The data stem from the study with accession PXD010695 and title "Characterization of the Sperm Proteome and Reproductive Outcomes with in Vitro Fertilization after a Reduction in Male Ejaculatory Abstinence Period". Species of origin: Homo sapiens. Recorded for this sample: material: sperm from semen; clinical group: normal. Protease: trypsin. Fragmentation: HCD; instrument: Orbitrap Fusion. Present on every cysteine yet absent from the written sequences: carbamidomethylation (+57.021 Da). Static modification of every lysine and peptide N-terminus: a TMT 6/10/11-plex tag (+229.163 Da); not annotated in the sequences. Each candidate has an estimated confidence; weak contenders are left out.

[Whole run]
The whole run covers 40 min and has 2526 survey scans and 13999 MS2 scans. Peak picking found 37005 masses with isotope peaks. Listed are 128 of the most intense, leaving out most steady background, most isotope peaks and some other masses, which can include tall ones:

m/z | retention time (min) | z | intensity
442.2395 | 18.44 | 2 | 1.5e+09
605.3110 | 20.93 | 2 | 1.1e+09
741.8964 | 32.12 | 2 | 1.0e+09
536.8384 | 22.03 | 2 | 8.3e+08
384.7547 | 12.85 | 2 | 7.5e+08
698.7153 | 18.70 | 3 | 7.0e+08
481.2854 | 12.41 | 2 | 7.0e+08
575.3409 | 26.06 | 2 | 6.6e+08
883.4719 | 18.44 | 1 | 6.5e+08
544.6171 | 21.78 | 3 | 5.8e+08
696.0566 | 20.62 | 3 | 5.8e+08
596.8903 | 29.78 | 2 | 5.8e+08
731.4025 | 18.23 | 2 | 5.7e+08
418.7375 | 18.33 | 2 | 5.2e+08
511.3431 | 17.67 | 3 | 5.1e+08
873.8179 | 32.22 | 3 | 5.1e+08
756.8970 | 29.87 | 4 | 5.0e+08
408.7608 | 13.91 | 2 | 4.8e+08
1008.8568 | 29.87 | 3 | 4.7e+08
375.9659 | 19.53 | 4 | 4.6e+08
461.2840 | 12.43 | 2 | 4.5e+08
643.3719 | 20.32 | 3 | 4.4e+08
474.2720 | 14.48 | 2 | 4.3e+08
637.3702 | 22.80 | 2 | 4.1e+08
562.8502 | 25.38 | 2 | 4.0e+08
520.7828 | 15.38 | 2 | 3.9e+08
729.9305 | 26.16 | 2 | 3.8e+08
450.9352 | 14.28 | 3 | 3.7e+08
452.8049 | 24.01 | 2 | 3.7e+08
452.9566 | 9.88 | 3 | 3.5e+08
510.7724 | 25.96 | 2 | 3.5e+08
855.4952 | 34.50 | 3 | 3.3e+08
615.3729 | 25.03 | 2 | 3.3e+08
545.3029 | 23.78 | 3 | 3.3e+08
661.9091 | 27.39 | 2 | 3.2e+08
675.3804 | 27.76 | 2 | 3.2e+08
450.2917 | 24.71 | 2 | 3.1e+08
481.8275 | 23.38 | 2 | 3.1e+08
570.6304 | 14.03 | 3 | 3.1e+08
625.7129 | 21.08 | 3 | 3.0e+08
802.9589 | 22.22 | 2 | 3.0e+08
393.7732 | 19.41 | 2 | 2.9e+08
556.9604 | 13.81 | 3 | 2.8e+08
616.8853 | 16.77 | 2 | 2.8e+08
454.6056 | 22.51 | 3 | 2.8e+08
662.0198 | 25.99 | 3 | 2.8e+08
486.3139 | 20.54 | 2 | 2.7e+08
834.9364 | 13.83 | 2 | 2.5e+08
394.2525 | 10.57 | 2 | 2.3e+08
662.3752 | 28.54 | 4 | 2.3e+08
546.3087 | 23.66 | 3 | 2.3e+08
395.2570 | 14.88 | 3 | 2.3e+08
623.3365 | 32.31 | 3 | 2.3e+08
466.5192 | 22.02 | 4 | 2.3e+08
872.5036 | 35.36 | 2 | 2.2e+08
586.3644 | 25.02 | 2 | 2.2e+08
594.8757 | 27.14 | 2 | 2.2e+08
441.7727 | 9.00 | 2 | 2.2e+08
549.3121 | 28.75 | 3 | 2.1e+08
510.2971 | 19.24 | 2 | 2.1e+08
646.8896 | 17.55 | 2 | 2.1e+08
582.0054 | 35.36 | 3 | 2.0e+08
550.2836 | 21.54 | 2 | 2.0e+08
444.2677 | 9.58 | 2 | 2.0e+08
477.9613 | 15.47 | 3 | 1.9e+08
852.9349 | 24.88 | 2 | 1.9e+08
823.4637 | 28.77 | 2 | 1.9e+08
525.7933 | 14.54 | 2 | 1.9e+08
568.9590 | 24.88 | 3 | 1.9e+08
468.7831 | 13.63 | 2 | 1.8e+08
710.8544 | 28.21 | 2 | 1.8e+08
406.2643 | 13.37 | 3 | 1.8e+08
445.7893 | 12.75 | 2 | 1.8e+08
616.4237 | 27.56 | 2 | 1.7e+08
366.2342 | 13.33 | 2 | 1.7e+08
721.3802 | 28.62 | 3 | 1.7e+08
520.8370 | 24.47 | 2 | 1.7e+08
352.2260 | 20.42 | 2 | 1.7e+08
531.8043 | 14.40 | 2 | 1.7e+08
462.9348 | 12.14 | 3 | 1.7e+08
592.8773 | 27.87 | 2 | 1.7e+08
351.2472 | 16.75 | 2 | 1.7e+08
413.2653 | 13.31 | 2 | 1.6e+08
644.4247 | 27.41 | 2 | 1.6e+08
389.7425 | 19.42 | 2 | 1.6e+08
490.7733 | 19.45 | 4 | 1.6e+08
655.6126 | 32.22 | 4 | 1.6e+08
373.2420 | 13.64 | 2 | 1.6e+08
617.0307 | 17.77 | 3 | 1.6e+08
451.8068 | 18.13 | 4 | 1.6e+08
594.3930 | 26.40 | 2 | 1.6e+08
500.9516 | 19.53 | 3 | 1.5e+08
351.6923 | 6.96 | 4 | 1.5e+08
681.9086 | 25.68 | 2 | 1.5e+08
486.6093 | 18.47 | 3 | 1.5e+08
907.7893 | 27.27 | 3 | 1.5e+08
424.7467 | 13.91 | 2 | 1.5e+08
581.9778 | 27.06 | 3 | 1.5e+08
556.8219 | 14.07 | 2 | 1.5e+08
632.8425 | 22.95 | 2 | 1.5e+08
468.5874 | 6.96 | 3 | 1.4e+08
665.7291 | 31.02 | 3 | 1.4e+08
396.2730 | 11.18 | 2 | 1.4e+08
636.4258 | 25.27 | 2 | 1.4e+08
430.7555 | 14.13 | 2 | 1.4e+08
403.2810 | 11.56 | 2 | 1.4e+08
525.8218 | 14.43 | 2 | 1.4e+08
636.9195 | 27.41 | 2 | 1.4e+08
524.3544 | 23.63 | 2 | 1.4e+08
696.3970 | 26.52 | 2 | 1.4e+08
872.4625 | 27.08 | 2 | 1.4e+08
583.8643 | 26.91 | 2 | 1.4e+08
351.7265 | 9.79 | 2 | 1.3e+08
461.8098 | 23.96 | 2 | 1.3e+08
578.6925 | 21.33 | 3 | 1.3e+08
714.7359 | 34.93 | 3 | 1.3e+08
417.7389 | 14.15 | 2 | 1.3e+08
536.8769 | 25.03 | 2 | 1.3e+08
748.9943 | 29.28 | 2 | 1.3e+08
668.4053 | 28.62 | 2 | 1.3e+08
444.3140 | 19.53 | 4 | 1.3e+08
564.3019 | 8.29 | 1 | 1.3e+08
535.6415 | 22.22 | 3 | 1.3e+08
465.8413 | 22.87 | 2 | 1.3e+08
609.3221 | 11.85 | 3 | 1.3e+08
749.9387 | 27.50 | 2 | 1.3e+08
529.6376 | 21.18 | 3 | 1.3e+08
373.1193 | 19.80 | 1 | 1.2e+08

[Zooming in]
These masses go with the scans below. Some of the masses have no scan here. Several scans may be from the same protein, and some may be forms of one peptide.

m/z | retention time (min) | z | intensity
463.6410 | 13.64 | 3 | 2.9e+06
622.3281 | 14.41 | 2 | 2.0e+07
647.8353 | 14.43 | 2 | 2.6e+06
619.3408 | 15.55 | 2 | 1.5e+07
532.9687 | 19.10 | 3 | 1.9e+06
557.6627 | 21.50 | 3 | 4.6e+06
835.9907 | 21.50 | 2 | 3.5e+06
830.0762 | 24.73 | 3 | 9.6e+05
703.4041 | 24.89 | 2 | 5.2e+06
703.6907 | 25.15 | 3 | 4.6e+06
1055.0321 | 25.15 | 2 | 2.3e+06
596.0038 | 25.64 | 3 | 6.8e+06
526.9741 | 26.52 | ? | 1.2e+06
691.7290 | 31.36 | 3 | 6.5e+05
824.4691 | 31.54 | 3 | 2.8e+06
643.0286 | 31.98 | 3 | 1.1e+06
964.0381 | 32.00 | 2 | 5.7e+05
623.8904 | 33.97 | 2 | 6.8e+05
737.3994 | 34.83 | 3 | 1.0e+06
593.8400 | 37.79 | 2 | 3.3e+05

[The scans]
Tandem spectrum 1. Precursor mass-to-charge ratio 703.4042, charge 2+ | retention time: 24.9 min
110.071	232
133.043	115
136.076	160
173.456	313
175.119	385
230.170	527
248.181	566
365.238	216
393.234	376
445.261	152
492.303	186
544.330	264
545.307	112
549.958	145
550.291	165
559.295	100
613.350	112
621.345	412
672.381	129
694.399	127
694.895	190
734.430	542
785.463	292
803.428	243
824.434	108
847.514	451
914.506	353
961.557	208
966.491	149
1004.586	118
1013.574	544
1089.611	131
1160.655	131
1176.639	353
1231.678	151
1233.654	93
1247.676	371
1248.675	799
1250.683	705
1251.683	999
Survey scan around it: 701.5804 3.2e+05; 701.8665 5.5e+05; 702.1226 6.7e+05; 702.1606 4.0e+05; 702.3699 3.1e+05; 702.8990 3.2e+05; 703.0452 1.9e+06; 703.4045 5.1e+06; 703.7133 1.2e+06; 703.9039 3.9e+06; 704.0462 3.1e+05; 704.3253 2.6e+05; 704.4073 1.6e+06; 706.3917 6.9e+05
Top hit: YVELINQAAR (confidence 99%)
From: Angiotensin-converting enzyme (ACE, P12821)
Explained peaks: 175.119 -> y1+, 559.295 -> y5+, 672.381 -> y6+, 785.463 -> y7+, 914.506 -> y8+, 1013.574 -> y9+, 393.234 -> b1+, 492.303 -> b2+, 621.345 -> b3+, 734.430 -> b4+, 847.514 -> b5+, 961.557 -> b6+, 1089.611 -> b7+, 1160.655 -> b8+, 1231.678 -> b9+, 365.238 -> a1+, 694.399 -> parent-H2O++, 694.895 -> parent-NH3++, 136.076 -> Imm-Y, 230.170 -> intact tag

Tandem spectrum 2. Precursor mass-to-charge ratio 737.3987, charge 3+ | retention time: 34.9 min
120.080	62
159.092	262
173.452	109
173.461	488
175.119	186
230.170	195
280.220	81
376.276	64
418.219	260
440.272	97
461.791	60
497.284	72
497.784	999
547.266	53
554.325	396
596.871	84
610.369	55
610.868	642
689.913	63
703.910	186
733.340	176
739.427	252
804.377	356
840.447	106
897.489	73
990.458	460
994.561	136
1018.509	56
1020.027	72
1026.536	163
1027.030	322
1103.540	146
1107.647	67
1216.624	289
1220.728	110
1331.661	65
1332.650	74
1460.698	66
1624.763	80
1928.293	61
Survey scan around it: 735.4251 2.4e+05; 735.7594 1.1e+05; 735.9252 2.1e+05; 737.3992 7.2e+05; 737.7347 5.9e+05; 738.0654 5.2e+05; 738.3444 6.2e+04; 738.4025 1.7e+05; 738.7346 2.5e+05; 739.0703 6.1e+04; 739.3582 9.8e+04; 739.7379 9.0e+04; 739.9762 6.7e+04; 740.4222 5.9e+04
Top hit: KYEDLLWAWEGWR (confidence 99%)
From: Angiotensin-converting enzyme (ACE, P12821)
Explained peaks: 175.119 -> y1+, 418.219 -> y3+, 547.266 -> y4+, 733.340 -> y5+, 804.377 -> y6+, 990.458 -> y7+, 1103.540 -> y8+, 1216.624 -> y9+, 1331.661 -> y10+, 1460.698 -> y11+, 440.272 -> b3++, 994.561 -> b4+, 497.784 -> b4++, 1107.647 -> b5+, 554.325 -> b5++, 1220.728 -> b6+, 610.868 -> b6++, 703.910 -> b7++, 739.427 -> b8++, 159.092 -> Imm-W, 230.170 -> intact tag

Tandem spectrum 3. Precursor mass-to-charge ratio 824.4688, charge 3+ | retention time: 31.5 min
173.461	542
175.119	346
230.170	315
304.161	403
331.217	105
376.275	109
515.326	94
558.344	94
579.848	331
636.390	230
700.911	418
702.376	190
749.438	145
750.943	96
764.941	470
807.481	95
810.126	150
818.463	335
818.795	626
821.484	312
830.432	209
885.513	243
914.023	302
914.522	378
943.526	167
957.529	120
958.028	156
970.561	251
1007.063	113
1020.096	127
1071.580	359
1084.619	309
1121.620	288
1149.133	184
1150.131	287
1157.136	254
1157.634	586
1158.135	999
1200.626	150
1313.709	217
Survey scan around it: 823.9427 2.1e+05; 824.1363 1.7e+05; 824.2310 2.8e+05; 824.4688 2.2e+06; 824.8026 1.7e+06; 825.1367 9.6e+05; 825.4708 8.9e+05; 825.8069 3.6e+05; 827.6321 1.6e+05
Top hit: TQVNKELEQLQGLVEER (confidence 99%)
From: Cilia- and flagella-associated protein 119 (CFAP119, A1A4V9)
Explained peaks: 175.119 -> y1+, 304.161 -> y2+, 702.376 -> y6+, 830.432 -> y7+, 943.526 -> y8+, 1071.580 -> y9+, 1200.626 -> y10+, 1313.709 -> y11+, 957.529 -> y14++, 1007.063 -> y15++, 331.217 -> b1+, 558.344 -> b3+, 515.326 -> b5++, 579.848 -> b6++, 636.390 -> b7++, 700.911 -> b8++, 764.941 -> b9++, 821.484 -> b10++, 885.513 -> b11++, 914.023 -> b12++, 970.561 -> b13++, 1020.096 -> b14++, 1084.619 -> b15++, 1149.133 -> b16++, 818.463 -> parent-H2O+++, 818.795 -> parent-NH3+++, 230.170 -> intact tag, 914.522 -> b12++ isotope, 958.028 -> y14++ isotope

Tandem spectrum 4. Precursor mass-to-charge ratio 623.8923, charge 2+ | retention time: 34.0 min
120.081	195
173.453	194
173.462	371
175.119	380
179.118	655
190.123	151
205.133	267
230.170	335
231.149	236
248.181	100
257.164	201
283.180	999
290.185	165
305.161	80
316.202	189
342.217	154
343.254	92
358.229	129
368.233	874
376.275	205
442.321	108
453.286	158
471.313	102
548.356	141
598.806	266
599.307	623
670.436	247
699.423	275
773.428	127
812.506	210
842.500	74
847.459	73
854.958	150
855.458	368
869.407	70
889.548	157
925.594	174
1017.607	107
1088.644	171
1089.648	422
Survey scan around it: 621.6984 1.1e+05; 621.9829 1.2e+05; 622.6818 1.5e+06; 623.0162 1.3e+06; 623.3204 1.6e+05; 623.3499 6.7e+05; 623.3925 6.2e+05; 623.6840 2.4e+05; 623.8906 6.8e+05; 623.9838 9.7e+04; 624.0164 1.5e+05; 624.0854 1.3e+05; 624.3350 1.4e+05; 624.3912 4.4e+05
Top hit: QLVEILFR (confidence 99%)
From: Probable ATP-dependent RNA helicase DDX60 (DDX60, Q8IY21)
Explained peaks: 175.119 -> y1+, 548.356 -> y4+, 889.548 -> y7+, 358.229 -> b1+, 471.313 -> b2+, 699.423 -> b4+, 812.506 -> b5+, 925.594 -> b6+, 305.161 -> y2-NH3+, 120.081 -> Imm-F, 230.170 -> intact tag

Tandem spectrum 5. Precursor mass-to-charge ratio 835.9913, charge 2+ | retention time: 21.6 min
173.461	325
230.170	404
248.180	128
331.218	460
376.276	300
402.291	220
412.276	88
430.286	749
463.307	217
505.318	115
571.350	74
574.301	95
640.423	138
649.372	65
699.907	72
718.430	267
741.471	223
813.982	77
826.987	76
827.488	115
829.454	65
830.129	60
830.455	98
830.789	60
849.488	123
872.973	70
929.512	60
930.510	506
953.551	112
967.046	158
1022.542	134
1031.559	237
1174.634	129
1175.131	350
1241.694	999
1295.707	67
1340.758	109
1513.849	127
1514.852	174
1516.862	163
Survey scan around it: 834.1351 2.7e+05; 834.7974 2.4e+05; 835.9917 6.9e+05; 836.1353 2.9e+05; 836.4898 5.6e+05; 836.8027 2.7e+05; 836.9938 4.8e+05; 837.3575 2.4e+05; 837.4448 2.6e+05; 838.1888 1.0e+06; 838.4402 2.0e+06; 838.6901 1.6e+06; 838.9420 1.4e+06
Top hit: TVPITPDNVEK (confidence 99%)
From: Kelch-like protein 10 (KLHL10, Q6JEL2)
Explained peaks: 376.276 -> y1+, 505.318 -> y2+, 718.430 -> y4+, 930.510 -> y6+, 1031.559 -> y7+, 1241.694 -> y9+, 1340.758 -> y10+, 331.218 -> b1+, 430.286 -> b2+, 640.423 -> b4+, 741.471 -> b5+, 953.551 -> b7+, 1295.707 -> b10+, 412.276 -> b2-H2O+, 402.291 -> a2+, 826.987 -> parent-H2O++, 230.170 -> intact tag, 827.488 -> parent-H2O++ isotope

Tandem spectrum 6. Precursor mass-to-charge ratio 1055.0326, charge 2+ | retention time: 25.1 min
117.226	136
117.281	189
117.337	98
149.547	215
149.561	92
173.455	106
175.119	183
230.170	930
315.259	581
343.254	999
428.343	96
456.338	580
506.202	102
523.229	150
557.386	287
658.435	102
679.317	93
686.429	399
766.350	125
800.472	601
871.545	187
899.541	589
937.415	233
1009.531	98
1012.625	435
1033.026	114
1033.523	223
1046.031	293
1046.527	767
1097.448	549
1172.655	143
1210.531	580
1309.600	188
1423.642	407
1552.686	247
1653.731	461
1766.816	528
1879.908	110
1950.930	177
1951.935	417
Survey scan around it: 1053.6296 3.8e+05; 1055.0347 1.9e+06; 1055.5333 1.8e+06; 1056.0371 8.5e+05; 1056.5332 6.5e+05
Top hit: ILTENVICGNSGVTCSR (confidence 99%)
From: Mucin-6 (MUC6, Q6W4X9)
Explained peaks: 175.119 -> y1+, 523.229 -> y4+, 679.317 -> y6+, 766.350 -> y7+, 937.415 -> y9+, 1097.448 -> y10+, 1210.531 -> y11+, 1309.600 -> y12+, 1423.642 -> y13+, 1552.686 -> y14+, 1653.731 -> y15+, 1766.816 -> y16+, 343.254 -> b1+, 456.338 -> b2+, 557.386 -> b3+, 686.429 -> b4+, 800.472 -> b5+, 899.541 -> b6+, 1012.625 -> b7+, 1172.655 -> b8+, 506.202 -> y4-NH3+, 315.259 -> a1+, 428.343 -> a2+, 658.435 -> a4+, 871.545 -> a6+, 1046.031 -> parent-H2O++, 1046.527 -> parent-NH3++, 230.170 -> intact tag

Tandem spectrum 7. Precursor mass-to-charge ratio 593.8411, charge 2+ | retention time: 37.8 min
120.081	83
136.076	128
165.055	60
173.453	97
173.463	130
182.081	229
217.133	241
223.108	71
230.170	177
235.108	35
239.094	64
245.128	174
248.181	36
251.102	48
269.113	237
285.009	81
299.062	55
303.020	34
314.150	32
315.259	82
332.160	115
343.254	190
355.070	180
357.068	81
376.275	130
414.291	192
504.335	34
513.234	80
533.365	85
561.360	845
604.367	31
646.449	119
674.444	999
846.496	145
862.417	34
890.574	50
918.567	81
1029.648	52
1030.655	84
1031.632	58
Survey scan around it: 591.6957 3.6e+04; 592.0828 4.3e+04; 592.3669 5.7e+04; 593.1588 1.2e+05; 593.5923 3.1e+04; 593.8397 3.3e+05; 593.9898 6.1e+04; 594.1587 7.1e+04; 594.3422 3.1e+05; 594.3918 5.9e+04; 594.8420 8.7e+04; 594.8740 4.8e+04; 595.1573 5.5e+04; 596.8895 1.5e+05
Top hit: IAFIPFSY (confidence 99%)
From: Angiotensin-converting enzyme (ACE, P12821)
Explained peaks: 182.081 -> y1+, 269.113 -> y2+, 513.234 -> y4+, 343.254 -> b1+, 414.291 -> b2+, 561.360 -> b3+, 674.444 -> b4+, 918.567 -> b6+, 251.102 -> y2-H2O+, 315.259 -> a1+, 533.365 -> a3+, 646.449 -> a4+, 890.574 -> a6+, 217.133 -> internal PF-CO, 235.108 -> internal FS, 245.128 -> internal PF, 314.150 -> internal PFS-H2O, 332.160 -> internal PFS, 120.081 -> Imm-F, 136.076 -> Imm-Y, 230.170 -> intact tag

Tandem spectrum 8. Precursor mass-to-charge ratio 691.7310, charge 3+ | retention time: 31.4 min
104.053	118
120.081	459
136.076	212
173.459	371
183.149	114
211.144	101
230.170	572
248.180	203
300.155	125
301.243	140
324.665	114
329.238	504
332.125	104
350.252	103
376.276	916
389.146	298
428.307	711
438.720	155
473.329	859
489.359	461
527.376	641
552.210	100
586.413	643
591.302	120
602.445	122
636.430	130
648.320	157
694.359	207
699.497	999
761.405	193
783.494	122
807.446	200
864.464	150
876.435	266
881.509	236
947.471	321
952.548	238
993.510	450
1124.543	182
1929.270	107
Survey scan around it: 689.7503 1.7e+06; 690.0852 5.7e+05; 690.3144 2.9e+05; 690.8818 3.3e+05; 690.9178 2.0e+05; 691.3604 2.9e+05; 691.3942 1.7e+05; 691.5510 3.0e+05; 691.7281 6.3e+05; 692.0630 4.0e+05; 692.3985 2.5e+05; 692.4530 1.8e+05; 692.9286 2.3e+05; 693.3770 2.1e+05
Top hit: DM(ox)VGLDALDAQPLLK (confidence 99%)
From: Angiotensin-converting enzyme (ACE, P12821)
Explained peaks: 376.276 -> y1+, 489.359 -> y2+, 602.445 -> y3+, 699.497 -> y4+, 350.252 -> y4++, 591.302 -> b3+, 648.320 -> b4+, 761.405 -> b5+, 876.435 -> b6+, 947.471 -> b7+, 300.155 -> internal LDA, 104.053 -> Imm-M, 230.170 -> intact tag
Probably co-isolated: TYEAIGEMFAEQPK, 3+, precursor 691.37. Ions: 473.329 -> y2+, 694.359 -> b4+, 807.446 -> b5+, 864.464 -> b6+, 993.510 -> b7+, 1124.543 -> b8+

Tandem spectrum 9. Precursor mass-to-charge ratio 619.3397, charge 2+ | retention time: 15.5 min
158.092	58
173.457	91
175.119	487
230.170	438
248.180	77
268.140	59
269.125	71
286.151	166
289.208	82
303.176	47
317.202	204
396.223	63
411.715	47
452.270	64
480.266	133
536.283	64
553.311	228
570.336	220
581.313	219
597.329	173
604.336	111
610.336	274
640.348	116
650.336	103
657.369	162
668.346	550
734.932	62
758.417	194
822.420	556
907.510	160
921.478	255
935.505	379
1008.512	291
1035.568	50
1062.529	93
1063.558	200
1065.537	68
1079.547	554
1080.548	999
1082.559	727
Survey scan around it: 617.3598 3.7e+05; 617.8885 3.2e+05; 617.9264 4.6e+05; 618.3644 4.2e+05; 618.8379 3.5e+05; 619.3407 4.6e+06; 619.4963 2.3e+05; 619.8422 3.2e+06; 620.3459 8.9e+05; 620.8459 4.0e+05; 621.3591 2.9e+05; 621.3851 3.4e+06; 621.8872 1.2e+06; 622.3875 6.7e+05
Top hit: SYTSPGLQR (confidence 99%)
From: Mucin-6 (MUC6, Q6W4X9)
Explained peaks: 175.119 -> y1+, 303.176 -> y2+, 570.336 -> y5+, 657.369 -> y6+, 758.417 -> y7+, 921.478 -> y8+, 317.202 -> b1+, 480.266 -> b2+, 581.313 -> b3+, 668.346 -> b4+, 822.420 -> b6+, 935.505 -> b7+, 1063.558 -> b8+, 158.092 -> y1-NH3+, 286.151 -> y2-NH3+, 640.348 -> y6-NH3+, 650.336 -> b4-H2O+, 289.208 -> a1+, 452.270 -> a2+, 907.510 -> a7+, 1035.568 -> a8+, 610.336 -> parent-H2O++, 396.223 -> internal PGLQ, 230.170 -> intact tag

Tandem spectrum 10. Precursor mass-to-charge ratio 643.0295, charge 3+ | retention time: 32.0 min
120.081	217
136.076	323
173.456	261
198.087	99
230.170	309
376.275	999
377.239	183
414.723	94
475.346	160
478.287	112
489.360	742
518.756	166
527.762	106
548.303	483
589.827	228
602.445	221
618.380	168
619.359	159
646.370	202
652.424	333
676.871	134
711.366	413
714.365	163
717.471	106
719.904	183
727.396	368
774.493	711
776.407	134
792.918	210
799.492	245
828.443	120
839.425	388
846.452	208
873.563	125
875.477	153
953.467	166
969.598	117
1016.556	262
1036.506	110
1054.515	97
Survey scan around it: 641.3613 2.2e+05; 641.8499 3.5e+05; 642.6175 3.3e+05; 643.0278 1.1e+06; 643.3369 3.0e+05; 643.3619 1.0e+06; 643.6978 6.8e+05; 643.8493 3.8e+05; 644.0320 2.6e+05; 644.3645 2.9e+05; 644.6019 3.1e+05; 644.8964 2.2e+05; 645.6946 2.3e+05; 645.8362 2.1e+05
Top hit: GNFYQNTVGDLLK (confidence 99%)
From: 2-5A-dependent ribonuclease (RNASEL, Q05823)
Explained peaks: 376.275 -> y1+, 489.360 -> y2+, 602.445 -> y3+, 717.471 -> y4+, 774.493 -> y5+, 873.563 -> y6+, 548.303 -> b3+, 711.366 -> b4+, 839.425 -> b5+, 953.467 -> b6+, 1054.515 -> b7+, 1036.506 -> b7-H2O+, 120.081 -> Imm-F, 136.076 -> Imm-Y, 230.170 -> intact tag

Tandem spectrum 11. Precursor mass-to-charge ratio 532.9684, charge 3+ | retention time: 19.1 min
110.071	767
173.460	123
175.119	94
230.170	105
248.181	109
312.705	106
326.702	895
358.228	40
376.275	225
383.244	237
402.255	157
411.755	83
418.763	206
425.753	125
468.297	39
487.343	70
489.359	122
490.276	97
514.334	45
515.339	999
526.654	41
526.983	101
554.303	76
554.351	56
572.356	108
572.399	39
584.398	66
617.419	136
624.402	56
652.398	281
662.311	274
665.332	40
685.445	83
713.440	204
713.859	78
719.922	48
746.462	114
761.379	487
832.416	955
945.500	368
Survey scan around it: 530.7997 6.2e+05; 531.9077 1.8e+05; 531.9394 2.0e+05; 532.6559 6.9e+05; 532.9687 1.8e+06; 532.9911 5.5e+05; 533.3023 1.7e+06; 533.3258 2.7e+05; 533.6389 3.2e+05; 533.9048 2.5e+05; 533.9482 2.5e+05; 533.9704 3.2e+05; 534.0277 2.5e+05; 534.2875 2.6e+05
Top hit: TALHLAVETQER (confidence 99%)
From: NF-kappa-B inhibitor epsilon (NFKBIE, O00221)
Explained peaks: 175.119 -> y1+, 662.311 -> y5+, 761.379 -> y6+, 832.416 -> y7+, 945.500 -> y8+, 402.255 -> b2+, 515.339 -> b3+, 652.398 -> b4+, 326.702 -> b4++, 383.244 -> b5++, 418.763 -> b6++, 468.297 -> b7++, 487.343 -> a3+, 624.402 -> a4+, 110.071 -> Imm-H, 230.170 -> intact tag
Probably co-isolated: ILQEHEQIK, 3+, precursor 532.66. Ions: 376.275 -> y1+, 489.359 -> y2+, 584.398 -> b3+, 617.419 -> y3+, 713.440 -> b4+, 746.462 -> y4+

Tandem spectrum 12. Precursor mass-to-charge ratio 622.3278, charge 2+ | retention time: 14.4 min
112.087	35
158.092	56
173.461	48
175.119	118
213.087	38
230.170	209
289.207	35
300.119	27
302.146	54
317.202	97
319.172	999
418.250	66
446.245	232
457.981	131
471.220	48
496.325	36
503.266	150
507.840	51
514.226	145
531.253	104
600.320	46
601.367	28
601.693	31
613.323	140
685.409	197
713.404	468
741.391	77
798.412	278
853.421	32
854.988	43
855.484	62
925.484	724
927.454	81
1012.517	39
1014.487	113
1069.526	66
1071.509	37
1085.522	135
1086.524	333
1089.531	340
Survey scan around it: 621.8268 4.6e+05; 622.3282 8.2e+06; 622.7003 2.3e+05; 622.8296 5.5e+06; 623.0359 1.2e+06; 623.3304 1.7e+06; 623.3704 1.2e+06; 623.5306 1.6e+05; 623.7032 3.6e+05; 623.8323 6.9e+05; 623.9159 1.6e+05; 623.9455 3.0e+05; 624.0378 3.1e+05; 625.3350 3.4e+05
Top hit: SEGPLPDSGR (confidence 99%)
From: Angiotensin-converting enzyme (ACE, P12821)
Explained peaks: 175.119 -> y1+, 319.172 -> y3+, 531.253 -> y5+, 741.391 -> y7+, 798.412 -> y8+, 927.454 -> y9+, 317.202 -> b1+, 446.245 -> b2+, 503.266 -> b3+, 600.320 -> b4+, 713.404 -> b5+, 925.484 -> b7+, 1012.517 -> b8+, 158.092 -> y1-NH3+, 302.146 -> y3-NH3+, 514.226 -> y5-NH3+, 289.207 -> a1+, 418.250 -> a2+, 685.409 -> a5+, 613.323 -> parent-H2O++, 213.087 -> internal PD, 300.119 -> internal PDS, 112.087 -> Imm-R-NH3, 230.170 -> intact tag

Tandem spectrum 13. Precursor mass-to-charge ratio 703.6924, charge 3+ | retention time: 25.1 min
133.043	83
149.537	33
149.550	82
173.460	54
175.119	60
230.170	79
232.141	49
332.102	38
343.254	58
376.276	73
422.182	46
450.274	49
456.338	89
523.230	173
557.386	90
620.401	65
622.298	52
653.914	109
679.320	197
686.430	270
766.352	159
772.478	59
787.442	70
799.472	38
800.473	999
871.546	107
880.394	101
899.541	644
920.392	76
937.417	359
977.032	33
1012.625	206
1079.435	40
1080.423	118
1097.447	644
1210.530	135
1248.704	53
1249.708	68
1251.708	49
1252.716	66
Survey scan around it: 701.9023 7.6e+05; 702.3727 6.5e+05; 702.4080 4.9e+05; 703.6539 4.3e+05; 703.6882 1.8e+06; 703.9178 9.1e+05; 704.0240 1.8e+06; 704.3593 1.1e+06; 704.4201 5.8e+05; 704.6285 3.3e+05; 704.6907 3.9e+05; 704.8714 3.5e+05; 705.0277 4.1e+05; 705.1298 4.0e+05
The same neutral mass as scan 6, at another charge and at about the same time. Recurring here: that scan's b7+, y1+, y4+, y6+, y7+, y9+, y10+ and y11+.
Top hit: ILTENVICGNSGVTCSR (confidence 99%)
From: Mucin-6 (MUC6, Q6W4X9)
Explained peaks: 175.119 -> y1+, 422.182 -> y3+, 523.230 -> y4+, 622.298 -> y5+, 679.320 -> y6+, 766.352 -> y7+, 880.394 -> y8+, 937.417 -> y9+, 1097.447 -> y10+, 1210.530 -> y11+, 343.254 -> b1+, 456.338 -> b2+, 557.386 -> b3+, 686.430 -> b4+, 800.473 -> b5+, 899.541 -> b6+, 1012.625 -> b7+, 920.392 -> y9-NH3+, 1079.435 -> y10-H2O+, 1080.423 -> y10-NH3+, 772.478 -> a5+, 871.546 -> a6+, 332.102 -> internal CGN, 133.043 -> Imm-C(cam), 230.170 -> intact tag

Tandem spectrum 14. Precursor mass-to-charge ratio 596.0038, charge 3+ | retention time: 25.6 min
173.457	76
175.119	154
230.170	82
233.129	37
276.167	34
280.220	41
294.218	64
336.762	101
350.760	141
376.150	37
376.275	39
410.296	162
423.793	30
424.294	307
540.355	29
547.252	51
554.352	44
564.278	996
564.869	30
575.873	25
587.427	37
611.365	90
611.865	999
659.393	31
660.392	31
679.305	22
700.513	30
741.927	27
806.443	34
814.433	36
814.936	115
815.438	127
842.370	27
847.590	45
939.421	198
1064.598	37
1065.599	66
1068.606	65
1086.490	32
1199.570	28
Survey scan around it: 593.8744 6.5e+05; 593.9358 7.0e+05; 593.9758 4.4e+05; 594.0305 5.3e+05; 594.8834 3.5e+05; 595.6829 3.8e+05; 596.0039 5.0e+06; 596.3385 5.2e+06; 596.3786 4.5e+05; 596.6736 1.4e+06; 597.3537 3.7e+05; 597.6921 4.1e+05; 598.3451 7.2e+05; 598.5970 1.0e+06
Top hit: KLFPYDPYER (confidence 99%)
From: Glutathione S-transferase omega-2 (GSTO2, Q9H4Y5)
Explained peaks: 175.119 -> y1+, 564.278 -> y4+, 679.305 -> y5+, 842.370 -> y6+, 939.421 -> y7+, 1086.490 -> y8+, 1199.570 -> y9+, 587.427 -> b1+, 294.218 -> b1++, 700.513 -> b2+, 350.760 -> b2++, 424.294 -> b3++, 554.352 -> b5++, 611.865 -> b6++, 660.392 -> b7++, 741.927 -> b8++, 806.443 -> b9++, 547.252 -> y4-NH3+, 376.150 -> internal PYD, 230.170 -> intact tag

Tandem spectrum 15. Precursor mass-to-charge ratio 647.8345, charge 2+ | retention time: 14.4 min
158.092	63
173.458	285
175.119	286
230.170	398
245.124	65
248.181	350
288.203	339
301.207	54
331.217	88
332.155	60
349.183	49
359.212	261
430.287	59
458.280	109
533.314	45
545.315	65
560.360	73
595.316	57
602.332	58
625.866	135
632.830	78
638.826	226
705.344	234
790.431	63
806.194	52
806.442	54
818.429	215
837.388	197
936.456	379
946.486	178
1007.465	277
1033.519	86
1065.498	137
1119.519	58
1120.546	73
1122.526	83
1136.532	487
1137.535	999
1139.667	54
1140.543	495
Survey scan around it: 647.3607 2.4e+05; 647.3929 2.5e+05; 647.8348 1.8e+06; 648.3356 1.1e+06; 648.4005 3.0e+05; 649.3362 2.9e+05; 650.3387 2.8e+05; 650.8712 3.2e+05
Top hit: EVSCLQSSR (confidence 99%)
From: 2-5A-dependent ribonuclease (RNASEL, Q05823)
Explained peaks: 175.119 -> y1+, 349.183 -> y3+, 837.388 -> y7+, 936.456 -> y8+, 359.212 -> b1+, 458.280 -> b2+, 545.315 -> b3+, 705.344 -> b4+, 818.429 -> b5+, 946.486 -> b6+, 1033.519 -> b7+, 1120.546 -> b8+, 158.092 -> y1-NH3+, 245.124 -> y2-NH3+, 332.155 -> y3-NH3+, 331.217 -> a1+, 430.287 -> a2+, 790.431 -> a5+, 638.826 -> parent-H2O++, 230.170 -> intact tag

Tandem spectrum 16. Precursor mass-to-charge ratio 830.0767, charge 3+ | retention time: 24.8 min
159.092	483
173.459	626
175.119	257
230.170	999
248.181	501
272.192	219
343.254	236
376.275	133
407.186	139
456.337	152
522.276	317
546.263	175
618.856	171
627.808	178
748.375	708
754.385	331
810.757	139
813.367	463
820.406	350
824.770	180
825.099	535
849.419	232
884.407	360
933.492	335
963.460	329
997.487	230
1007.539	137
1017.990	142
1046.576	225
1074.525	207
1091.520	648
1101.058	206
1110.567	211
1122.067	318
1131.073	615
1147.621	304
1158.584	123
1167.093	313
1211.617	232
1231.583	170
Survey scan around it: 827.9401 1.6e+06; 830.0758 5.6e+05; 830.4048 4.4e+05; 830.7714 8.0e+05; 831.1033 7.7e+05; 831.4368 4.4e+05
Top hit: YEPETNQWTLIAPM(ox)HEQR (confidence 99%)
From: Kelch-like protein 10 (KLHL10, Q6JEL2)
Explained peaks: 175.119 -> y1+, 813.367 -> y6+, 407.186 -> y6++, 884.407 -> y7+, 997.487 -> y8+, 1110.567 -> y9+, 1211.617 -> y10+, 820.406 -> y13++, 522.276 -> b2+, 748.375 -> b4+, 849.419 -> b5+, 963.460 -> b6+, 1091.520 -> b7+, 933.492 -> y8-CH4SO+, 1046.576 -> y9-CH4SO+, 1147.621 -> y10-CH4SO+, 159.092 -> Imm-W, 230.170 -> intact tag

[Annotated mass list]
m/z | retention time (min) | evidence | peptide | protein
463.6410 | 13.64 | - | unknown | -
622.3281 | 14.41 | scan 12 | SEGPLPDSGR | ACE
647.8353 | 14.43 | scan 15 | EVSCLQSSR | RNASEL
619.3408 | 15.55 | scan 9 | SYTSPGLQR | MUC6
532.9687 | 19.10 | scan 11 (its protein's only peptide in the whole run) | TALHLAVETQER | NFKBIE (rests on one peptide)
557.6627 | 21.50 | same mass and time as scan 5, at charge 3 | TVPITPDNVEK | KLHL10
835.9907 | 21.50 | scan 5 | TVPITPDNVEK | KLHL10
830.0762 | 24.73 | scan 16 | YEPETNQWTLIAPM(ox)HEQR | KLHL10
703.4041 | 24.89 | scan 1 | YVELINQAAR | ACE
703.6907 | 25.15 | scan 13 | ILTENVICGNSGVTCSR | MUC6
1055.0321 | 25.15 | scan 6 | ILTENVICGNSGVTCSR | MUC6
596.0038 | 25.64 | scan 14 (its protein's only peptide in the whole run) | KLFPYDPYER | GSTO2 (rests on one peptide)
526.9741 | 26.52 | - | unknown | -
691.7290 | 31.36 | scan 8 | DM(ox)VGLDALDAQPLLK | ACE
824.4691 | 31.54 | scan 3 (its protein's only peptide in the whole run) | TQVNKELEQLQGLVEER | CFAP119 (rests on one peptide)
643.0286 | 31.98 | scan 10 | GNFYQNTVGDLLK | RNASEL
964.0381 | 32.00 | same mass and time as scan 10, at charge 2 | GNFYQNTVGDLLK | RNASEL
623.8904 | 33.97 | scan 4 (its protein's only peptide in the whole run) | QLVEILFR | DDX60 (rests on one peptide)
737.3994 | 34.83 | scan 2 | KYEDLLWAWEGWR | ACE
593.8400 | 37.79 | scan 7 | IAFIPFSY | ACE

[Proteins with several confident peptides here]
- Scans 1, 2, 7, 8 and 12: 5 peptides of Angiotensin-converting enzyme (ACE, P12821). These scans cover residues 587-601, 779-791, 805-814, 1060-1067 and 1233-1242 of its 1306 residues.
- Scans 5 and 16: 2 peptides of Kelch-like protein 10 (KLHL10, Q6JEL2). These scans cover residues 101-111 and 406-423 of its 608 residues.
- Scans 6, 9 and 13: 2 peptides of Mucin-6 (MUC6, Q6W4X9). These scans cover residues 23-31 and 910-926 of its 2439 residues.
- Scans 10 and 15: 2 peptides of 2-5A-dependent ribonuclease (RNASEL, Q05823). These scans cover residues 404-412 and 652-664 of its 741 residues.